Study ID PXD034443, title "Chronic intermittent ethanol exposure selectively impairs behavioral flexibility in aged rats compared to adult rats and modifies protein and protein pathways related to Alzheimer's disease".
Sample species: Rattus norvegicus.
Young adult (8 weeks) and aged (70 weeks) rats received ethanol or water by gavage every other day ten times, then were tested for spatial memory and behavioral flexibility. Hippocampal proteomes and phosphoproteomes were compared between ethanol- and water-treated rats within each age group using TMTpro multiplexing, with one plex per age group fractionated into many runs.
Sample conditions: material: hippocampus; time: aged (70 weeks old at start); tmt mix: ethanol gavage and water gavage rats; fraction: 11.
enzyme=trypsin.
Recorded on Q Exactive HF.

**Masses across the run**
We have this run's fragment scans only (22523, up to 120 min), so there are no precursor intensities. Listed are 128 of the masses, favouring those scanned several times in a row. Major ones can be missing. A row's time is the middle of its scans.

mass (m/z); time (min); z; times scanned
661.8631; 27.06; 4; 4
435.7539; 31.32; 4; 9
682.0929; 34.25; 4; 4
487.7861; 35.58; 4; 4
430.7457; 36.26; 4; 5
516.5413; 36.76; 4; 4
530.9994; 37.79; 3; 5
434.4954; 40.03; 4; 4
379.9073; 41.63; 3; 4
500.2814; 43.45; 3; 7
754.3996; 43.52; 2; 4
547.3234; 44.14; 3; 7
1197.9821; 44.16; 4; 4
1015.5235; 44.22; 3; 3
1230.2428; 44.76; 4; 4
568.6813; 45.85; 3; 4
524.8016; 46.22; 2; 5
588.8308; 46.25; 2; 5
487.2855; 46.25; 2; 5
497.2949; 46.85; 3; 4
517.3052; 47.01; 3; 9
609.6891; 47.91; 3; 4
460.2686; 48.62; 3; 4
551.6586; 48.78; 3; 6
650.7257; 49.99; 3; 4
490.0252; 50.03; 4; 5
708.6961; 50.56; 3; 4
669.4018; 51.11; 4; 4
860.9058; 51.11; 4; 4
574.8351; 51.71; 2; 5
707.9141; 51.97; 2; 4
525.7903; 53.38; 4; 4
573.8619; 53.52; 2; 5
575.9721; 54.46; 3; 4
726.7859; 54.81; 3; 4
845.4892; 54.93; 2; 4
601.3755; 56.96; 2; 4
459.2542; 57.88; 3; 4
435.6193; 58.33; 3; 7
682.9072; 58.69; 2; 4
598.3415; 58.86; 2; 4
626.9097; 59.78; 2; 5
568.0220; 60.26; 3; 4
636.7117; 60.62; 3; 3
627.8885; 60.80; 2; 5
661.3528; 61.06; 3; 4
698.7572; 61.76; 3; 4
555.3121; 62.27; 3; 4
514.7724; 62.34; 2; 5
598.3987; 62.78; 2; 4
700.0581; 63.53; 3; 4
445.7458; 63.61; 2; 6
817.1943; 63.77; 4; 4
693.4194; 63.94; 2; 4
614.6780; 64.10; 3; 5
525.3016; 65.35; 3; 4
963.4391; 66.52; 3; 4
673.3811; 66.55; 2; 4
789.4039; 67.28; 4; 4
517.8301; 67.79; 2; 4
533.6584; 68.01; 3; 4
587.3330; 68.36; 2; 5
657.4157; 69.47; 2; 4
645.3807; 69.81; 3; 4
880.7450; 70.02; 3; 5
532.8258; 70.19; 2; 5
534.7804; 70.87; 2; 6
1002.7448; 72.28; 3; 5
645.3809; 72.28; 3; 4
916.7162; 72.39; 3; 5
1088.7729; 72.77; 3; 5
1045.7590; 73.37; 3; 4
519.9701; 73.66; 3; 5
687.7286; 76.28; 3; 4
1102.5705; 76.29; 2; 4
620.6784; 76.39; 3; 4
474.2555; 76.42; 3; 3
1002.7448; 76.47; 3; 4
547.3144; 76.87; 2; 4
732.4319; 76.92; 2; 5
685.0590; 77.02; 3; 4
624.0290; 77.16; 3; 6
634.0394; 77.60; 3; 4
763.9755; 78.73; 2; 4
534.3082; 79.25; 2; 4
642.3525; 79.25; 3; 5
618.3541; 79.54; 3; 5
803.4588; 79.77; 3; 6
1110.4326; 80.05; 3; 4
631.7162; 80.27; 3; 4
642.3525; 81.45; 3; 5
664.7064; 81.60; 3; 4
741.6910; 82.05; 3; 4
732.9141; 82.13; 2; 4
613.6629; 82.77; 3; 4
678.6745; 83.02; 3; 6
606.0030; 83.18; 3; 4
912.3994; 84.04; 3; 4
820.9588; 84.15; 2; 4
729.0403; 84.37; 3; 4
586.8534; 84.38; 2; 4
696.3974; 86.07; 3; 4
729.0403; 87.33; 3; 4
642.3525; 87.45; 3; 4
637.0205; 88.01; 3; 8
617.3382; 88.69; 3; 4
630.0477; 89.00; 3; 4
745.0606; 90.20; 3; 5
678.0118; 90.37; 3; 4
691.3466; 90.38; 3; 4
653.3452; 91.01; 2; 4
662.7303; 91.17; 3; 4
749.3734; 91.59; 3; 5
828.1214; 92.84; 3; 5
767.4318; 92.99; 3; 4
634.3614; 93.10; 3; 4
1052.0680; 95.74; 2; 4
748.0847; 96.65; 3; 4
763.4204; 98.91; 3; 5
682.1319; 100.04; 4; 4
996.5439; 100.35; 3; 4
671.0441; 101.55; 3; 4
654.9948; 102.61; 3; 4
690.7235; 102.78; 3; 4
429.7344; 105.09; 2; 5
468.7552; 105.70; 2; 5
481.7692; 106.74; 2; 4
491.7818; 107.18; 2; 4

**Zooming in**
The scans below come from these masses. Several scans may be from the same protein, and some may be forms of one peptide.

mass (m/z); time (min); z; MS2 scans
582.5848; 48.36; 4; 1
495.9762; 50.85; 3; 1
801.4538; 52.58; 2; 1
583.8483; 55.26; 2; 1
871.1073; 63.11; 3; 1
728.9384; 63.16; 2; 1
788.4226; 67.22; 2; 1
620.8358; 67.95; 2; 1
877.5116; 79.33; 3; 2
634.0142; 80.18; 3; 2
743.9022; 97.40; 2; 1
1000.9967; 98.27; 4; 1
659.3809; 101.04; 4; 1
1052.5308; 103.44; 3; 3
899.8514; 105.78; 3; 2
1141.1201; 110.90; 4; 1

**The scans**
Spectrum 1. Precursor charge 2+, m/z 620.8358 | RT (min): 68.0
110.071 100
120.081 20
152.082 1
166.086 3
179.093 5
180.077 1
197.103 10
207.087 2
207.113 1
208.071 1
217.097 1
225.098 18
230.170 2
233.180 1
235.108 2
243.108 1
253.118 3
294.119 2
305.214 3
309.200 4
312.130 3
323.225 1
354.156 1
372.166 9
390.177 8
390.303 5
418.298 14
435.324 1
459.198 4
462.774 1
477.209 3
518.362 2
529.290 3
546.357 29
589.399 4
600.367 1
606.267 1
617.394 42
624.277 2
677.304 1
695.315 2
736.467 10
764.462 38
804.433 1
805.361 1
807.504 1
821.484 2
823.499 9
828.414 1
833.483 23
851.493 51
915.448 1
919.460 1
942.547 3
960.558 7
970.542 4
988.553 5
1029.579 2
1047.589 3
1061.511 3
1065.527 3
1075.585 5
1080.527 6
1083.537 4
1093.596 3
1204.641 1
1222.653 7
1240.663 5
Ions assigned: 166.09 [y1 +F], 253.12 [y2 +S], 390.18 [y3 +H], 477.21 [y4 +S], 624.28 [y5 +F], 695.32 [y6 +A], 418.30 [b1 +[+304.2071]-L], 546.36 [b2 +Q], 617.39 [b3 +A], 764.46 [b4 +F], 851.49 [b5 +S], 988.55 [b6 +H], 1075.59 [b7 +S], 235.11 [y2-H2O], 372.17 [y3-H2O], 459.20 [y4-H2O], 606.27 [y5-H2O], 677.30 [y6-H2O], 805.36 [y7-H2O], 600.37 [b3-NH3], 833.48 [b5-H2O], 970.54 [b6-H2O], 529.29 [b7-H2O^2], 390.30 [a1], 518.36 [a2], 589.40 [a3], 736.47 [a4], 823.50 [a5], 960.56 [a6], 1047.59 [a7], 1240.66 [p], 197.10 [SH-CO internal], 207.09 [SH-H2O internal], 225.10 [SH internal], 294.12 [SHS-H2O internal], 312.13 [SHS internal], 110.07 [imm H], 120.08 [imm F], 305.21 [intact tag]
Likeliest peptide: [+304.2071]-LQAFSHSF
Est. probability: 99%
Also possible: none in contention
From: Tumor protein D52 (Tpd52, A0ABK0LBP7)

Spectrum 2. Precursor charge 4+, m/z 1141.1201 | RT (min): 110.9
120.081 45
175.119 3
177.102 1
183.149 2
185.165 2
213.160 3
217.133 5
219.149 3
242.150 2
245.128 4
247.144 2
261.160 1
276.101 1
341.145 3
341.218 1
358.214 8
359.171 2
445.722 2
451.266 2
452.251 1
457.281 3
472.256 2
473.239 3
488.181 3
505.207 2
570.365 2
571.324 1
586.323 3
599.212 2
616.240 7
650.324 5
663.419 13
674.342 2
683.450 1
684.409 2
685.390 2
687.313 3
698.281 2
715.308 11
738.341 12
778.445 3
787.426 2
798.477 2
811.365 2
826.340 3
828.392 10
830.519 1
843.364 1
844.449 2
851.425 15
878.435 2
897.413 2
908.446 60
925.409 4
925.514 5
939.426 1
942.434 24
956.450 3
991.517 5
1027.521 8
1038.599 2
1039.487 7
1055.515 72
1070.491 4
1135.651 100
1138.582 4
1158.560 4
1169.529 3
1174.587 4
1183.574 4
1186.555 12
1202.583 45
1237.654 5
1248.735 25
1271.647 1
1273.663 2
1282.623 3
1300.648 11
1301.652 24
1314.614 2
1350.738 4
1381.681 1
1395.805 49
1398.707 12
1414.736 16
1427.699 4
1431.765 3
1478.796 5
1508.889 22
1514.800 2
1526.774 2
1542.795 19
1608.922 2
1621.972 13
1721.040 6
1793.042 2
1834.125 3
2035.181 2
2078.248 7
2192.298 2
Ions assigned: 175.12 [y1 +R], 451.27 [y3 +IY], 663.42 [y5 +LV], 778.45 [y6 +D], 925.51 [y7 +F], 1038.60 [y8 +L], 1135.65 [y9 +P], 1248.74 [y10 +I], 1395.81 [y11 +F], 1508.89 [y12 +I], 1621.97 [y13 +L], 1721.04 [y14 +V], 1834.13 [y15 +L], 2078.25 [y17 +PF], 2192.30 [y18 +N], 452.25 [b1 +[+304.2071]-M[+15.9949]], 738.34 [b4 +NGD], 851.43 [b5 +L], 908.45 [b6 +G], 1055.52 [b7 +F], 1202.58 [b8 +F], 1301.65 [b9 +V], 1414.74 [b10 +L], 1542.80 [b11 +Q], 674.34 [b4-CH4SO], 787.43 [b5-CH4SO], 844.45 [b6-CH4SO], 991.52 [b7-CH4SO], 1138.58 [b8-CH4SO], 1237.65 [b9-CH4SO], 1350.74 [b10-CH4SO], 1478.80 [b11-CH4SO], 1027.52 [a7], 1174.59 [a8], 1273.66 [a9], 1514.80 [a11], 185.17 [VL-CO internal], 213.16 [VL internal], 217.13 [PF-CO internal], 219.15 [FV-CO internal], 242.15 [LQ internal], 245.13 [PF internal], 247.14 [FV internal], 261.16 [FL internal], 276.10 [QM[+15.9949] internal], 341.15 [QPD internal], 341.22 [VLQ internal], 358.21 [PFL internal], 359.17 [NPF internal], 457.28 [PFLV internal], 472.26 [LNPF internal], 473.24 [PLFD internal], 488.18 [PDQM[+15.9949] internal], 570.37 [PFLVL internal], 586.32 [PLFDL internal], 616.24 [PDQM[+15.9949]Q internal], 683.45 [PFLVLI internal], 685.39 [PLFDLV internal], 715.31 [PDQM[+15.9949]QV internal], 120.08 [imm F]
Likeliest peptide: [+304.2071]-M[+15.9949]NGDLGFFVLQPDQM[+15.9949]QVLNPFLVLIFIPLFDLVIYR
Est. probability: 99%
Also possible: none in contention
From: Solute carrier family 15 member 2 (Slc15a2, Q63424)

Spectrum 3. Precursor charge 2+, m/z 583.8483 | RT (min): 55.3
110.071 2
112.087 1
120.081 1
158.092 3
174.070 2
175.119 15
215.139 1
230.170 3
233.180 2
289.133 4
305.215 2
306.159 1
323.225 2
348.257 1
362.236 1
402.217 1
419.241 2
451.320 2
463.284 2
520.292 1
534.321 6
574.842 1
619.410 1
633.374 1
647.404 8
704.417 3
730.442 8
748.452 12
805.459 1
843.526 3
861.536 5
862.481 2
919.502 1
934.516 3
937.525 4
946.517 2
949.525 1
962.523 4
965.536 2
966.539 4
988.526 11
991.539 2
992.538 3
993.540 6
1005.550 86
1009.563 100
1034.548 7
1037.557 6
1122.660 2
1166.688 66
Ions assigned: 175.12 [y1 +R], 306.16 [y2 +M], 419.24 [y3 +L], 520.29 [y4 +T], 633.37 [y5 +L], 704.42 [y6 +A], 805.46 [y7 +T], 362.24 [b1 +[+304.2071]-G], 463.28 [b2 +T], 534.32 [b3 +A], 647.40 [b4 +L], 748.45 [b5 +T], 861.54 [b6 +L], 158.09 [y1-NH3], 289.13 [y2-NH3], 402.22 [y3-NH3], 730.44 [b5-H2O], 843.53 [b6-H2O], 619.41 [a4], 574.84 [p-H2O^2], 1166.69 [p], 112.09 [imm R-NH3], 305.22 [intact tag]
Likeliest peptide: [+304.2071]-GTALTLMR
Est. probability: 99%
Also possible: none in contention
From: Mitochondrial carnitine/acylcarnitine carrier protein (Slc25a20, P97521)

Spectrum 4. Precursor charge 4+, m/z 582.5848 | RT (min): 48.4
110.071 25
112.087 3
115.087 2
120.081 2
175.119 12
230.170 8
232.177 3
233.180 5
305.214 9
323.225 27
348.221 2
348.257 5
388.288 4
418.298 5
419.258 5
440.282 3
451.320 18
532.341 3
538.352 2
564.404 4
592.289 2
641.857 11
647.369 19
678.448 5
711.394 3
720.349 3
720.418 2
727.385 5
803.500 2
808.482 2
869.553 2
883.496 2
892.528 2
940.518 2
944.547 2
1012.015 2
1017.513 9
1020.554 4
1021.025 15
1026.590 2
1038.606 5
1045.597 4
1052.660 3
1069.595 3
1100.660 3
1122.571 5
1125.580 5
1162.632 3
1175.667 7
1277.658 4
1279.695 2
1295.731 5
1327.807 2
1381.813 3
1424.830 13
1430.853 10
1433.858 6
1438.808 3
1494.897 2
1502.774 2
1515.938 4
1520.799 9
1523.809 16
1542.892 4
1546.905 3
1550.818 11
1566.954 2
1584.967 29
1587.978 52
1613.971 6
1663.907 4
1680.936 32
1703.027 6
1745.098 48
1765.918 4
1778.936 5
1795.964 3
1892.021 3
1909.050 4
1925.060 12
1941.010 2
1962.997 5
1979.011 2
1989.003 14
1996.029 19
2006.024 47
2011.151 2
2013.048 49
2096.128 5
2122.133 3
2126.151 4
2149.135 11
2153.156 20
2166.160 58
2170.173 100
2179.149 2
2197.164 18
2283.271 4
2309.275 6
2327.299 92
Ions assigned: -
Likeliest peptide: unidentified

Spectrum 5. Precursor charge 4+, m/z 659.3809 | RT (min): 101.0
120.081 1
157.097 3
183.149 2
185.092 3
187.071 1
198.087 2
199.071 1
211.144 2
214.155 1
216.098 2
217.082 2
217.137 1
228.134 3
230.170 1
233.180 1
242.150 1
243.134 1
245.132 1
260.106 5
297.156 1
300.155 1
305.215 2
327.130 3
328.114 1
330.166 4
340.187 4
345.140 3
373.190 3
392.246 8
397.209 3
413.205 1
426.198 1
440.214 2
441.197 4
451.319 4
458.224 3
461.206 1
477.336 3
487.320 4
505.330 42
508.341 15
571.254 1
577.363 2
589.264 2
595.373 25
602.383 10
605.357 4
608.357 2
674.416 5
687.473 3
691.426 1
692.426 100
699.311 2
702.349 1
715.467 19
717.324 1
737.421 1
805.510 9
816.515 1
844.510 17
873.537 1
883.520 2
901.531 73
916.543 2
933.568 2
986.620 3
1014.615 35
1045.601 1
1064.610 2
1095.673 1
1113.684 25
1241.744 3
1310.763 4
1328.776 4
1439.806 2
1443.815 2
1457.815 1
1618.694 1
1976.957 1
Ions assigned: 451.32 [y1 +K[+304.2071]], 508.34 [y2 +G], 595.37 [y3 +S], 692.43 [y4 +P], 805.51 [y5 +L], 933.57 [y6 +Q], 1064.61 [y7 +M], 392.25 [b1 +[+304.2071]-S], 505.33 [b2 +I], 602.38 [b3 +P], 715.47 [b4 +L], 844.51 [b5 +E], 901.53 [b6 +G], 1014.62 [b7 +L], 1113.68 [b8 +V], 1241.74 [b9 +Q], 1328.78 [b10 +S], 1457.82 [b11 +E], 577.36 [y3-H2O], 674.42 [y4-H2O], 916.54 [y6-NH3], 487.32 [b2-H2O], 883.52 [b6-H2O], 1095.67 [b8-H2O], 1310.76 [b10-H2O], 1439.81 [b11-H2O], 477.34 [a2], 687.47 [a4], 816.52 [a5], 873.54 [a6], 986.62 [a7], 157.10 [PS-CO internal], 183.15 [IP-CO internal], 185.09 [PS internal], 187.07 [EG internal], 198.09 [QS-H2O internal], 199.07 [SE-H2O internal], 211.14 [IP internal], 214.16 [QL-CO internal], 216.10 [QS internal], 217.08 [SE internal], 217.14 [LM-CO internal], 228.13 [VQ internal], 242.15 [QL internal], 243.13 [LE internal], 245.13 [LM internal], 260.11 [MQ internal], 300.16 [LEG internal], 327.13 [QSE-H2O internal], 330.17 [SEL internal], 340.19 [PLE internal], 345.14 [QSE internal], 373.19 [LMQ internal], 397.21 [PLEG internal], 458.22 [QSEL internal], 461.21 [SELM internal], 305.22 [intact tag]
Likeliest peptide: [+304.2071]-SIPLEGLVQSELMQLPSGK[+304.2071]
Est. probability: 99%
Also possible: none in contention
From: Phenylalanine--tRNA ligase alpha subunit (Farsa, Q505J8)

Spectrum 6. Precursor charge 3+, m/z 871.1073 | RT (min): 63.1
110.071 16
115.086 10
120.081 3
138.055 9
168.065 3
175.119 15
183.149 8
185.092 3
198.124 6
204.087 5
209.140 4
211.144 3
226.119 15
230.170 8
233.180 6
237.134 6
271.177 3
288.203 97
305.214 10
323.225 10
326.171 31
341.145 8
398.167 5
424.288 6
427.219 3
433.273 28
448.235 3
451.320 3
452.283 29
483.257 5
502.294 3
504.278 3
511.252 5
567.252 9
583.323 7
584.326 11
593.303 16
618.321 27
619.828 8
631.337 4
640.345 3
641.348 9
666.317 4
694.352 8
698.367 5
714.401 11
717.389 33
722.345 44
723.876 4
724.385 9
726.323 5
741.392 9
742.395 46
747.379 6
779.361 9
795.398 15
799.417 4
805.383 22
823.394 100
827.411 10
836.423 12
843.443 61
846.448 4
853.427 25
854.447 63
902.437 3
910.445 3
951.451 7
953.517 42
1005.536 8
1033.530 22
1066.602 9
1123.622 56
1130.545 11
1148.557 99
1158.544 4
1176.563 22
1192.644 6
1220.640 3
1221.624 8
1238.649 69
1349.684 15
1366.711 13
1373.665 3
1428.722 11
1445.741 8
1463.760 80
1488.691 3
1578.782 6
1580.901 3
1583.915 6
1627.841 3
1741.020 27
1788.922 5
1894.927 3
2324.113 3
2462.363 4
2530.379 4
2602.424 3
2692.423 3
Ions assigned: 175.12 [y1 +R], 288.20 [y2 +I], 504.28 [y4 +TD], 618.32 [y5 +N], 717.39 [y6 +V], 854.45 [y7 +H], 953.52 [y8 +V], 1066.60 [y9 +I], 1123.62 [y10 +G], 1238.65 [y11 +N[+0.9840]], 619.83 [y11^2], 1366.71 [y12 +Q], 1463.76 [y13 +P], 1578.78 [y14 +D], 1788.92 [y16 +PL], 433.27 [b1 +[+304.2071]-Q], 593.30 [b2 +C[+57.0215]], 722.35 [b3 +E], 823.39 [b4 +T], 1033.53 [b6 +PL], 1148.56 [b7 +D], 1373.67 [b9 +PQ], 1488.69 [b10 +N[+0.9840]], 1894.93 [b14], 2324.11 [b18], 271.18 [y2-NH3], 1220.64 [y11-H2O], 1221.62 [y11-NH3], 1349.68 [y12-NH3], 1445.74 [y13-H2O], 723.88 [y13-NH3^2], 805.38 [b4-H2O], 902.44 [b5-H2O], 1130.55 [b7-H2O], 694.35 [a3], 795.40 [a4], 1005.54 [a6], 183.15 [PL-CO internal], 198.12 [PQ-CO internal], 209.14 [VH-CO internal], 211.14 [PL internal], 226.12 [PQ internal], 237.13 [VH internal], 326.17 [PLD internal], 341.15 [DPQ internal], 398.17 [PQN[+0.9840]G internal], 427.22 [TPLD internal], 511.25 [PQN[+0.9840]GI internal], 110.07 [imm H], 305.21 [intact tag]
Likeliest peptide: [+304.2071]-QC[+57.0215]ETPLDPQN[+0.9840]GIVHVNTDIR
Est. probability: 99%
Also possible: none in contention
From: Complement component receptor 1-like protein (Cr1l, Q63135)

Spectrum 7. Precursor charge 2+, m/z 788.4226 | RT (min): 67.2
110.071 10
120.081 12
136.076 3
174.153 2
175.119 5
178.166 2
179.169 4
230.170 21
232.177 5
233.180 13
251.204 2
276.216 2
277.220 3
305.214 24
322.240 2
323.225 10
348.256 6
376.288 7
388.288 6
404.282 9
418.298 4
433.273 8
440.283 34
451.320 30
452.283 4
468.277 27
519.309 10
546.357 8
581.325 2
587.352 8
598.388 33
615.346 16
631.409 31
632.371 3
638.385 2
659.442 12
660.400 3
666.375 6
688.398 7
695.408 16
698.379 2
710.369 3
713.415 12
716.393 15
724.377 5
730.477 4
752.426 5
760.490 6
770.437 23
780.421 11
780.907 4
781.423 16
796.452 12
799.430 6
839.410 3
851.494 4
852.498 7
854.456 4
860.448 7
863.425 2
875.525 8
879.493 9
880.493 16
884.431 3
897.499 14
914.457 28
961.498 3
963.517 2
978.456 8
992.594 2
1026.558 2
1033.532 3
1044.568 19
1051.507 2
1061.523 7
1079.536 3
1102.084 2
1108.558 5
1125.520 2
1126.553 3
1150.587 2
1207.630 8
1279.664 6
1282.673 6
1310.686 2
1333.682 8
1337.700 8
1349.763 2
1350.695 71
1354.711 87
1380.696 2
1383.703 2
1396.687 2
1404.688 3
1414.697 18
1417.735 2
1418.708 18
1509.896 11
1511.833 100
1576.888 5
Ions assigned: 451.32 [y1 +K[+304.2071]], 598.39 [y2 +F], 713.42 [y3 +D], 860.45 [y4 +M[+15.9949]], 961.50 [y5 +T], 1108.56 [y6 +F], 468.28 [b1 +[+304.2071]-Y], 615.35 [b2 +F], 716.39 [b3 +T], 863.43 [b4 +M[+15.9949]], 978.46 [b5 +D], 1125.52 [b6 +F], 695.41 [y3-H2O], 796.45 [y4-CH4SO], 897.50 [y5-CH4SO], 1044.57 [y6-CH4SO], 698.38 [b3-H2O], 799.43 [b4-CH4SO], 914.46 [b5-CH4SO], 1061.52 [b6-CH4SO], 440.28 [a1], 587.35 [a2], 688.40 [a3], 120.08 [imm F], 136.08 [imm Y], 305.21 [intact tag]
Likeliest peptide: [+304.2071]-YFTM[+15.9949]DFK[+304.2071]
Est. probability: 99%
Also possible: none in contention
From: Pituitary adenylate cyclase-activating polypeptide type I receptor (Adcyap1r1, P32215)

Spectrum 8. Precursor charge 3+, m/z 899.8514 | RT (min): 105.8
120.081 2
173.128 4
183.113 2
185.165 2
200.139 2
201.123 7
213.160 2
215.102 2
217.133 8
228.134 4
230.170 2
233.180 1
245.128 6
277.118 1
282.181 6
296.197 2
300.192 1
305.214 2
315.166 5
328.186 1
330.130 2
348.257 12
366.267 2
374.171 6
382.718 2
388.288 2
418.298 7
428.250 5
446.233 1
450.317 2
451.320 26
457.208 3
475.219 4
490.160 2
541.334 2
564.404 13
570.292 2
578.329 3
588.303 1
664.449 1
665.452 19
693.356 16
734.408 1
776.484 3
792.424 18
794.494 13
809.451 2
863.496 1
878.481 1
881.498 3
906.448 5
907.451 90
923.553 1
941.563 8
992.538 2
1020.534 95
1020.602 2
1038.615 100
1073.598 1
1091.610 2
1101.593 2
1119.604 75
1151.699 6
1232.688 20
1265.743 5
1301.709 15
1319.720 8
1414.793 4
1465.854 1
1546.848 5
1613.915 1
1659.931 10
Ions assigned: 451.32 [y1 +K[+304.2071]], 564.40 [y2 +L], 665.45 [y3 +T], 794.49 [y4 +E], 941.56 [y5 +F], 1038.62 [y6 +P], 1151.70 [y7 +I], 1265.74 [y8 +N], 1465.85 [y10 +SL], 418.30 [b1 +[+304.2071]-I], 578.33 [b2 +C[+57.0215]], 693.36 [b3 +D], 792.42 [b4 +V], 907.45 [b5 +D], 1020.53 [b6 +L], 1119.60 [b7 +V], 1232.69 [b8 +I], 1319.72 [b9 +S], 1546.85 [b11 +LN], 1659.93 [b12 +I], 776.48 [y4-H2O], 923.55 [y5-H2O], 1020.60 [y6-H2O], 1101.59 [b7-H2O], 1301.71 [b9-H2O], 1414.79 [b10-H2O], 992.54 [a6], 1091.61 [a7], 173.13 [IS-CO internal], 183.11 [IS-H2O internal], 185.17 [LV-CO internal], 200.14 [LN-CO internal], 201.12 [IS internal], 213.16 [LV internal], 215.10 [DV internal], 217.13 [PF-CO internal], 228.13 [LN internal], 245.13 [PF internal], 277.12 [FE internal], 282.18 [VIS-H2O internal], 300.19 [VIS internal], 315.17 [SLN internal], 328.19 [VDL internal], 330.13 [DVD internal], 374.17 [PFE internal], 428.25 [ISLN internal], 475.22 [PFET internal], 490.16 [C[+57.0215]DVD internal], 588.30 [PFETL internal], 120.08 [imm F], 305.21 [intact tag]
Likeliest peptide: [+304.2071]-IC[+57.0215]DVDLVISLNIPFETLK[+304.2071]
Est. probability: 99%
Also possible: none in contention
From: Adenylate kinase 4, mitochondrial (Ak4, Q9WUS0)

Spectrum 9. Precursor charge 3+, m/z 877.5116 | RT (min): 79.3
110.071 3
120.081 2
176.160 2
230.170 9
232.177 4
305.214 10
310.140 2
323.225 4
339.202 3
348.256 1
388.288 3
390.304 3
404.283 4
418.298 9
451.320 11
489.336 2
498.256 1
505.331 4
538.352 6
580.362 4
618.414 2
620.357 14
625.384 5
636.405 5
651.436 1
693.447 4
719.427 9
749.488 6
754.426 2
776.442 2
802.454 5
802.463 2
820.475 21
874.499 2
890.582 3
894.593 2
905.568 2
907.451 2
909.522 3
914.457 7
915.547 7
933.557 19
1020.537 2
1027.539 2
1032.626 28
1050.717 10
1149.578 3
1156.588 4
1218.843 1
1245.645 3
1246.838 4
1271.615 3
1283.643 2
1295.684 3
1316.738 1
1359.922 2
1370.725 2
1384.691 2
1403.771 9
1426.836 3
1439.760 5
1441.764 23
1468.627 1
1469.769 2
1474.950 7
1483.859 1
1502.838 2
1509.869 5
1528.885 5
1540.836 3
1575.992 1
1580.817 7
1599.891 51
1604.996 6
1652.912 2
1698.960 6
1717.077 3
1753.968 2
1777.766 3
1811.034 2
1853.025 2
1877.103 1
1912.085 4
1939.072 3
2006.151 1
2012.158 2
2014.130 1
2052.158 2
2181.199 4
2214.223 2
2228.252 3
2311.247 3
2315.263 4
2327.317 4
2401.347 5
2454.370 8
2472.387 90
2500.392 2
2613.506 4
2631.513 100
Ions assigned: 451.32 [y1 +K[+304.2071]], 538.35 [y2 +S], 625.38 [y3 +S], 754.43 [y4 +E], 914.46 [y5 +C[+57.0215]], 1027.54 [y6 +I], 1156.59 [y7 +E], 1271.62 [y8 +D], 1384.69 [y9 +L], 1580.82 [y11 +PV], 404.28 [b1 +[+304.2071]-V], 505.33 [b2 +T], 618.41 [b3 +L], 1050.72 [b4 +K[+304.2071]], 1246.84 [b6 +PV], 1359.92 [b7 +L], 1474.95 [b8 +D], 1717.08 [b10 +EI], 1877.10 [b11 +C[+57.0215]], 2006.15 [b12 +E], 1218.84 [a6], 305.21 [intact tag]
Likeliest peptide: [+304.2071]-VTLK[+304.2071]PVLDEIC[+57.0215]ESSK[+304.2071]
Est. probability: 90%
Also possible: none in contention
From: Ras GTPase-activating protein 2 (Rasa2, Q63713)

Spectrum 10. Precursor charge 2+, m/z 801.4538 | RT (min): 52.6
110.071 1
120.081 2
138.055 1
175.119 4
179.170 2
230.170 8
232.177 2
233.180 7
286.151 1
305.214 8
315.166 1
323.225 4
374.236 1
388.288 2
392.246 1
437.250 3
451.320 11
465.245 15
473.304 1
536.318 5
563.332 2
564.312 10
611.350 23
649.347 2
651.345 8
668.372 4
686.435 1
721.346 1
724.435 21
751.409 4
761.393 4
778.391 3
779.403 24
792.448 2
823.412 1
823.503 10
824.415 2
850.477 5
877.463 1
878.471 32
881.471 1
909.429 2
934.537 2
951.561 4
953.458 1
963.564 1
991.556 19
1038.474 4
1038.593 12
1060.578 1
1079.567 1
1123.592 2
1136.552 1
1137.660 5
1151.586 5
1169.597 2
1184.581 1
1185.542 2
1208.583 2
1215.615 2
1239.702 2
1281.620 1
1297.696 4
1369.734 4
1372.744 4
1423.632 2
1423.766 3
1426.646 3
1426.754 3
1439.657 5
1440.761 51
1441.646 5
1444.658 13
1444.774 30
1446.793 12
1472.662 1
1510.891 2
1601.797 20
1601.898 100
Ions assigned: 451.32 [y1 +K[+304.2071]], 611.35 [y2 +C[+57.0215]], 724.44 [y3 +I], 823.50 [y4 +V], 951.56 [y5 +Q], 1038.59 [y6 +S], 1137.66 [y7 +V], 465.25 [b1 +[+304.2071]-C[+57.0215]], 564.31 [b2 +V], 651.35 [b3 +S], 779.40 [b4 +Q], 878.47 [b5 +V], 991.56 [b6 +I], 1151.59 [b7 +C[+57.0215]], 934.54 [y5-NH3], 761.39 [b4-H2O], 437.25 [a1], 536.32 [a2], 751.41 [a4], 850.48 [a5], 963.56 [a6], 1123.59 [a7], 792.45 [p-H2O^2], 1601.90 [p], 315.17 [VSQ internal], 305.21 [intact tag]
Likeliest peptide: [+304.2071]-C[+57.0215]VSQVIC[+57.0215]K[+304.2071]
Est. probability: 99%
Also possible: none in contention
From: Complement component receptor 1-like protein (Cr1l, Q63135)

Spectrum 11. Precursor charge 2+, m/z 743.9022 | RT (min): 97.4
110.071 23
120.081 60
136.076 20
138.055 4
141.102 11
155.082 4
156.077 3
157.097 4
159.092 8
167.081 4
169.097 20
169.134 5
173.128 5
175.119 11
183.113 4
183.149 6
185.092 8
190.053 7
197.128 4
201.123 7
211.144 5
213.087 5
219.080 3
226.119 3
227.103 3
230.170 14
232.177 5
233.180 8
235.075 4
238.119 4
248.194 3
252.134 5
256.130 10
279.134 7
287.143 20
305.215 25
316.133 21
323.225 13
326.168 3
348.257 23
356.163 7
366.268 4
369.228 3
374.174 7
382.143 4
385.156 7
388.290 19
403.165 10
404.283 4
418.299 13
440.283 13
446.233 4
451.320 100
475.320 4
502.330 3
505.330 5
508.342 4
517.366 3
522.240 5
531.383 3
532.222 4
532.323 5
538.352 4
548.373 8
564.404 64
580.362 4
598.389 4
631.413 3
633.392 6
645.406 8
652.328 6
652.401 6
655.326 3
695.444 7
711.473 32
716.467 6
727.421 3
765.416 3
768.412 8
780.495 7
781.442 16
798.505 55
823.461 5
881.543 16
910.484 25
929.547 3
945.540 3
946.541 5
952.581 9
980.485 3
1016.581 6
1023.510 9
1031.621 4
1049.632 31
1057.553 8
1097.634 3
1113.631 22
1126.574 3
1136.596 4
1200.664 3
Ions assigned: 451.32 [y1 +K[+304.2071]], 564.40 [y2 +L], 711.47 [y3 +F], 798.51 [y4 +S], 945.54 [y5 +M[+15.9949]], 1016.58 [y6 +A], 1113.63 [y7 +P], 1200.66 [y8 +S], 287.14 [b2 +[+42.0106]-ML], 374.17 [b3 +S], 780.50 [y4-H2O], 881.54 [y5-CH4SO], 952.58 [y6-CH4SO], 1049.63 [y7-CH4SO], 356.16 [b3-H2O], 238.12 [SPA-H2O internal], 256.13 [SPA internal], 316.13 [PAM[+15.9949] internal], 382.14 [M[+15.9949]SF internal], 403.17 [SPAM[+15.9949] internal], 120.08 [imm F], 305.22 [intact tag]
Likeliest peptide: [+42.0106]-MLSPAM[+15.9949]SFLK[+304.2071]
Est. probability: 99%
Also possible: none in contention
From: Methylosome subunit pICln (Clns1a, F7FFE2)

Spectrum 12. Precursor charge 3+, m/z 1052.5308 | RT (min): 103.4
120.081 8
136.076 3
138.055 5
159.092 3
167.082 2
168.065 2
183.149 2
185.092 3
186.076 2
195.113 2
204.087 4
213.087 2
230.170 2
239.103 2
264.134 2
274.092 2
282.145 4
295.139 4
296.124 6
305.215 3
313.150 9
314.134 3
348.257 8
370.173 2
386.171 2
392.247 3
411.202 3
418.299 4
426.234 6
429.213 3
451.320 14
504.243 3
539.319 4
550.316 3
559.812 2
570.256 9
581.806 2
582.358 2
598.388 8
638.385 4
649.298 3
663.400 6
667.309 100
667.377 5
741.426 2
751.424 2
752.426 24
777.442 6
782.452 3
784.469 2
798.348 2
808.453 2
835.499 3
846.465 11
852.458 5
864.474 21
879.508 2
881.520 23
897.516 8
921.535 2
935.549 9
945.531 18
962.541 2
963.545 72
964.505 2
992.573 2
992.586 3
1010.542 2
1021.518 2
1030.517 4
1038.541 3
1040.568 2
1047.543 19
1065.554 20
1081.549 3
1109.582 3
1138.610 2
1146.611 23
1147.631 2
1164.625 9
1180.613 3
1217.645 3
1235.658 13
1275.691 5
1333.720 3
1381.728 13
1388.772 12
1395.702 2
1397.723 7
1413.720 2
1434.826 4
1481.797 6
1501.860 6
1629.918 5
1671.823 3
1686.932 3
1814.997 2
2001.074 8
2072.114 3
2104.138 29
Ions assigned: 239.10 [y2 +GY], 386.17 [y3 +F], 570.26 [y5 +PS], 667.31 [y6 +P], 798.35 [y7 +M], 392.25 [b1 +[+304.2071]-S], 550.32 [b3 +TG], 663.40 [b4 +L], 777.44 [b5 +N], 864.47 [b6 +S], 963.55 [b7 +V], 1147.63 [b9 +PS], 1275.69 [b10 +Q], 1388.77 [b11 +I], 1501.86 [b12 +L], 1629.92 [b13 +Q], 1686.93 [b14 +G], 1815.00 [b15 +Q], 2001.07 [b16 +W], 2072.11 [b17 +A], 649.30 [y6-H2O], 846.47 [b6-H2O], 945.53 [b7-H2O], 935.55 [a7], 167.08 [PS-H2O internal], 185.09 [PS internal], 195.11 [PP internal], 264.13 [PPS-H2O internal], 282.15 [PPS internal], 295.14 [PSQ-H2O internal], 313.15 [PSQ internal], 426.23 [PSQI internal], 429.21 [PPSF internal], 539.32 [PSQIL internal], 667.38 [PSQILQ internal], 120.08 [imm F], 136.08 [imm Y], 159.09 [imm W], 305.22 [intact tag]
Likeliest peptide: [+304.2071]-STGLNSVPSQILQGQWAAQSMPPSFGY
Est. probability: 99%
Also possible: none in contention
From: Integrin subunit alpha V (Itgav, F1LZX9)

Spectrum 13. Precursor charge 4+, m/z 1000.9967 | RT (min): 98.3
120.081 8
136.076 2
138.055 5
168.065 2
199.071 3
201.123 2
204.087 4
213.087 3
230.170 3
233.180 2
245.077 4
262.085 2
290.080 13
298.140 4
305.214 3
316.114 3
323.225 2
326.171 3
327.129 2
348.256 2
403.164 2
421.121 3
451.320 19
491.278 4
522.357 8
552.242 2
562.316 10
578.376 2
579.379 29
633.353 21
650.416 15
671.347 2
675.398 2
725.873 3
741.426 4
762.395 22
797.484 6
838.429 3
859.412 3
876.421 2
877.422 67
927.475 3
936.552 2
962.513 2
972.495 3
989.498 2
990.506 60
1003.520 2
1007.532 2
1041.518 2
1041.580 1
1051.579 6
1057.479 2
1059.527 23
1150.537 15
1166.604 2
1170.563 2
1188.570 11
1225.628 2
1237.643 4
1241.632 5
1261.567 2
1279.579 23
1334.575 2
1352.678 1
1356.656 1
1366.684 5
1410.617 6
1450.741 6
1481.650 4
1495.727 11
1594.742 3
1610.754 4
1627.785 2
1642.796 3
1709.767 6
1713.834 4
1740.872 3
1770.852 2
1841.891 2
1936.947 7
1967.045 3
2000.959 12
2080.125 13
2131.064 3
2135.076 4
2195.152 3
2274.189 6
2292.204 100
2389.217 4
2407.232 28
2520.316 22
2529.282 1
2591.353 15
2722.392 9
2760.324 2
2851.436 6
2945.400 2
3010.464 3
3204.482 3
Ions assigned: 451.32 [y1 +K[+304.2071]], 522.36 [y2 +A], 579.38 [y3 +G], 650.42 [y4 +A], 797.48 [y5 +F], 1241.63 [y9], 1356.66 [y10 +D], 1627.79 [y12 +RD], 1740.87 [y13 +L], 927.48 [y14^2 +L], 1967.05 [y15 +L], 2080.13 [y16 +L], 2195.15 [y17 +D], 2292.20 [y18 +P], 2407.23 [y19 +D], 2520.32 [y20 +L], 2591.35 [y21 +A], 2722.39 [y22 +M], 2851.44 [y23 +E], 491.28 [b2 +[+304.2071]-GE], 562.32 [b3 +A], 633.35 [b4 +A], 762.40 [b5 +E], 877.42 [b6 +D], 990.51 [b7 +L], 1150.54 [b8 +C[+57.0215]], 1279.58 [b9 +E], 1410.62 [b10 +M], 1481.65 [b11 +A], 1594.74 [b12 +L], 1709.77 [b13 +D], 2760.32 [b22], 3204.48 [b26], 1166.60 [y8-H2O], 1610.75 [y12-NH3], 2274.19 [y18-H2O], 2389.22 [y19-H2O], 859.41 [b6-H2O], 972.50 [b7-H2O], 1261.57 [b9-H2O], 962.51 [a7], 213.09 [DP internal], 245.08 [ED internal], 262.09 [C[+57.0215]E-CO internal], 290.08 [C[+57.0215]E internal], 316.11 [AED internal], 326.17 [LDP internal], 403.16 [LC[+57.0215]E internal], 421.12 [C[+57.0215]EM internal], 120.08 [imm F], 305.21 [intact tag]
Likeliest peptide: [+304.2071]-GEAAEDLC[+57.0215]EMALDPDLLLLRDDGEEEFAGAK[+304.2071]
Est. probability: 99%
Also possible: none in contention
From: Cell cycle and apoptosis regulator 2 (Ccar2, F1LM55)

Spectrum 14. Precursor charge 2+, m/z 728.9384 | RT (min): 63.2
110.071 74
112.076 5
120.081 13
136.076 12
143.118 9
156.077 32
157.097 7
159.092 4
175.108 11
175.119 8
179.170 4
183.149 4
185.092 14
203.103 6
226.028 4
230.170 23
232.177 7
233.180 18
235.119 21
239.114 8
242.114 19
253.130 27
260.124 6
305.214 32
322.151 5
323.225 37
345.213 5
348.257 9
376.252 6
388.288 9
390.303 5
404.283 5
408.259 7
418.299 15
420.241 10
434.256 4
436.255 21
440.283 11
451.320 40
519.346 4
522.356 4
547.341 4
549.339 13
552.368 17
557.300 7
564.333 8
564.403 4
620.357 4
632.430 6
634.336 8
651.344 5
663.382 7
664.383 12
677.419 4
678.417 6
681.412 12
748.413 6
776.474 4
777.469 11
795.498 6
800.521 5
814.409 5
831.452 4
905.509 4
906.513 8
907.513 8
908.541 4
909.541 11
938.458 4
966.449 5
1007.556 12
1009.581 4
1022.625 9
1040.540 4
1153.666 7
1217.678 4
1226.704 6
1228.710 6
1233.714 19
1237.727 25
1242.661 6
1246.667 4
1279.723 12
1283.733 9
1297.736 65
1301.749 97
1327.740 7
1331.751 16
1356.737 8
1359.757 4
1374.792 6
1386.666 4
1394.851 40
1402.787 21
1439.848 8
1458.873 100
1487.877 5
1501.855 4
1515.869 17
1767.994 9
Ions assigned: 451.32 [y1 +K[+304.2071]], 552.37 [y2 +T], 681.41 [y3 +E], 908.54 [y5 +NL], 436.26 [b1 +[+304.2071]-M], 549.34 [b2 +I], 663.38 [b3 +N], 776.47 [b4 +L], 905.51 [b5 +E], 664.38 [y3-NH3], 777.47 [y4-NH3], 408.26 [a1], 305.21 [intact tag]
Likeliest peptide: [+304.2071]-MINLETK[+304.2071]
Est. probability: 70%
Also possible: none in contention
From: Solute carrier family 15 member 2 (Slc15a2, Q63424), if the peptide is right

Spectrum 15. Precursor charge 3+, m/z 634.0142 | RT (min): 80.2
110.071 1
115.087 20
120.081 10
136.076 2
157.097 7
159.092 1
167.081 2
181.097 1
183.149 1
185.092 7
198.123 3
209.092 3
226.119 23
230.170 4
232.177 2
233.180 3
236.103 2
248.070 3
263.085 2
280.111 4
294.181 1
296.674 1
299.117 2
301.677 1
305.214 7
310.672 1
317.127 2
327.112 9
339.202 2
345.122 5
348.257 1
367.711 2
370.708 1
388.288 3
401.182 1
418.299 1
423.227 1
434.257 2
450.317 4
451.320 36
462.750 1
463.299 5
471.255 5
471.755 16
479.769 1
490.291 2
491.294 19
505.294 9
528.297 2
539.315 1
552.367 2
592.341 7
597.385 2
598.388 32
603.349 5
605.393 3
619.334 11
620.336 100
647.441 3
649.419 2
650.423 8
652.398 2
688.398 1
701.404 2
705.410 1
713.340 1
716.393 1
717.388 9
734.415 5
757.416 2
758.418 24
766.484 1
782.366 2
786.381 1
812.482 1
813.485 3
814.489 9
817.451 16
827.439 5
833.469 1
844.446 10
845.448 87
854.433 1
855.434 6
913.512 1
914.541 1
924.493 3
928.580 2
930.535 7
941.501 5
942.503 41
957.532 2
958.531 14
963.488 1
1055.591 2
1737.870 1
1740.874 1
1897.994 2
Ions assigned: 451.32 [y1 +K[+304.2071]], 598.39 [y2 +F], 758.42 [y3 +C[+57.0215]], 423.23 [y4^2 +S], 942.50 [y5 +P], 471.76 [y5^2], 528.30 [y6^2 +L], 491.29 [b1 +[+304.2071]-W], 620.34 [b2 +E], 717.39 [b3 +P], 845.45 [b4 +Q], 958.53 [b5 +L], 1055.59 [b6 +P], 924.49 [y5-H2O], 462.75 [y5-H2O^2], 827.44 [b4-H2O], 941.50 [b5-NH3], 463.30 [a1], 592.34 [a2], 817.45 [a4], 930.54 [a5], 157.10 [PS-CO internal], 167.08 [PS-H2O internal], 185.09 [PS internal], 198.12 [PQ-CO internal], 226.12 [PQ internal], 248.07 [SC[+57.0215] internal], 327.11 [PSC[+57.0215]-H2O internal], 339.20 [PQL internal], 345.12 [PSC[+57.0215] internal], 120.08 [imm F], 159.09 [imm W], 305.21 [intact tag]
Likeliest peptide: [+304.2071]-WEPQLPSC[+57.0215]FK[+304.2071]
Est. probability: 99%
Also possible: none in contention
From: Complement component receptor 1-like protein (Cr1l, Q63135)

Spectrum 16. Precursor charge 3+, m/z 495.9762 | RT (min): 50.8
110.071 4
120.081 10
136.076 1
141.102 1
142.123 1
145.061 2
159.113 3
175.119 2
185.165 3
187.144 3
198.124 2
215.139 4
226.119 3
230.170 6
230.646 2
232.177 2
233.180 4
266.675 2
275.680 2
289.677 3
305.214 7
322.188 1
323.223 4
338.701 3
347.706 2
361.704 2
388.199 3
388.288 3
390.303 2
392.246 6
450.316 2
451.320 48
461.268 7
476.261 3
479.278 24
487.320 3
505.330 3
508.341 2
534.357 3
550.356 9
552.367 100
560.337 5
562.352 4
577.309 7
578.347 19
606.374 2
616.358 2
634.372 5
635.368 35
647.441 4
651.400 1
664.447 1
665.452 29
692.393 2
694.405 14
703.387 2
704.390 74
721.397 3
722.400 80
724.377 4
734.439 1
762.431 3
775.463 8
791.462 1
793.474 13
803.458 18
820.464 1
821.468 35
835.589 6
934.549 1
Ions assigned: 451.32 [y1 +K[+304.2071]], 552.37 [y2 +T], 665.45 [y3 +I], 392.25 [b1 +[+304.2071]-S], 479.28 [b2 +S], 578.35 [b3 +V], 635.37 [b4 +G], 722.40 [b5 +S], 821.47 [b6 +V], 934.55 [b7 +I], 534.36 [y2-H2O], 647.44 [y3-H2O], 461.27 [b2-H2O], 560.34 [b3-H2O], 704.39 [b5-H2O], 803.46 [b6-H2O], 550.36 [a3], 694.41 [a5], 793.47 [a6], 145.06 [GS internal], 187.14 [IT-CO internal], 215.14 [IT internal], 305.21 [intact tag]
Likeliest peptide: [+304.2071]-SSVGSVITK[+304.2071]
Est. probability: 99%
Also possible: none in contention
From: Tumor protein D52 (Tpd52, A0ABK0LBP7)

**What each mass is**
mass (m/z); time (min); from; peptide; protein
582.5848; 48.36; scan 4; unassigned; -
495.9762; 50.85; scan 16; [+304.2071]-SSVGSVITK[+304.2071]; Tpd52
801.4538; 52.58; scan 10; [+304.2071]-C[+57.0215]VSQVIC[+57.0215]K[+304.2071]; Cr1l
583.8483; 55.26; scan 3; [+304.2071]-GTALTLMR; Slc25a20
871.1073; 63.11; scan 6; [+304.2071]-QC[+57.0215]ETPLDPQN[+0.9840]GIVHVNTDIR; Cr1l
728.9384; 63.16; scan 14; [+304.2071]-MINLETK[+304.2071] (uncertain); Slc15a2, if the peptide is right
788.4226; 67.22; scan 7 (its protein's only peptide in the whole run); [+304.2071]-YFTM[+15.9949]DFK[+304.2071]; Adcyap1r1 (rests on one peptide)
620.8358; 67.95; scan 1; [+304.2071]-LQAFSHSF; Tpd52
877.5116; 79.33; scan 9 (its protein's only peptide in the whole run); [+304.2071]-VTLK[+304.2071]PVLDEIC[+57.0215]ESSK[+304.2071]; Rasa2 (rests on one peptide)
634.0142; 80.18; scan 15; [+304.2071]-WEPQLPSC[+57.0215]FK[+304.2071]; Cr1l
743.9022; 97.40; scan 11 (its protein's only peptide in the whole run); [+42.0106]-MLSPAM[+15.9949]SFLK[+304.2071]; Clns1a (rests on one peptide)
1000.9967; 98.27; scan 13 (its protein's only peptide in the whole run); [+304.2071]-GEAAEDLC[+57.0215]EMALDPDLLLLRDDGEEEFAGAK[+304.2071]; Ccar2 (rests on one peptide)
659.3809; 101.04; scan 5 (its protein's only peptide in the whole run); [+304.2071]-SIPLEGLVQSELMQLPSGK[+304.2071]; Farsa (rests on one peptide)
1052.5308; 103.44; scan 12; [+304.2071]-STGLNSVPSQILQGQWAAQSMPPSFGY; Itgav
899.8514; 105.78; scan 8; [+304.2071]-IC[+57.0215]DVDLVISLNIPFETLK[+304.2071]; Ak4
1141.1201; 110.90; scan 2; [+304.2071]-M[+15.9949]NGDLGFFVLQPDQM[+15.9949]QVLNPFLVLIFIPLFDLVIYR; Slc15a2

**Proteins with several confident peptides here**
- Scans 1 and 16: 2 peptides of Tumor protein D52 (Tpd52, A0ABK0LBP7). These scans cover residues 253-261 and 268-275 of its 346 residues.
- Scans 6, 10 and 15: 3 peptides of Complement component receptor 1-like protein (Cr1l, Q63135). These scans cover residues 98-117, 281-290 and 413-420 of its 559 residues.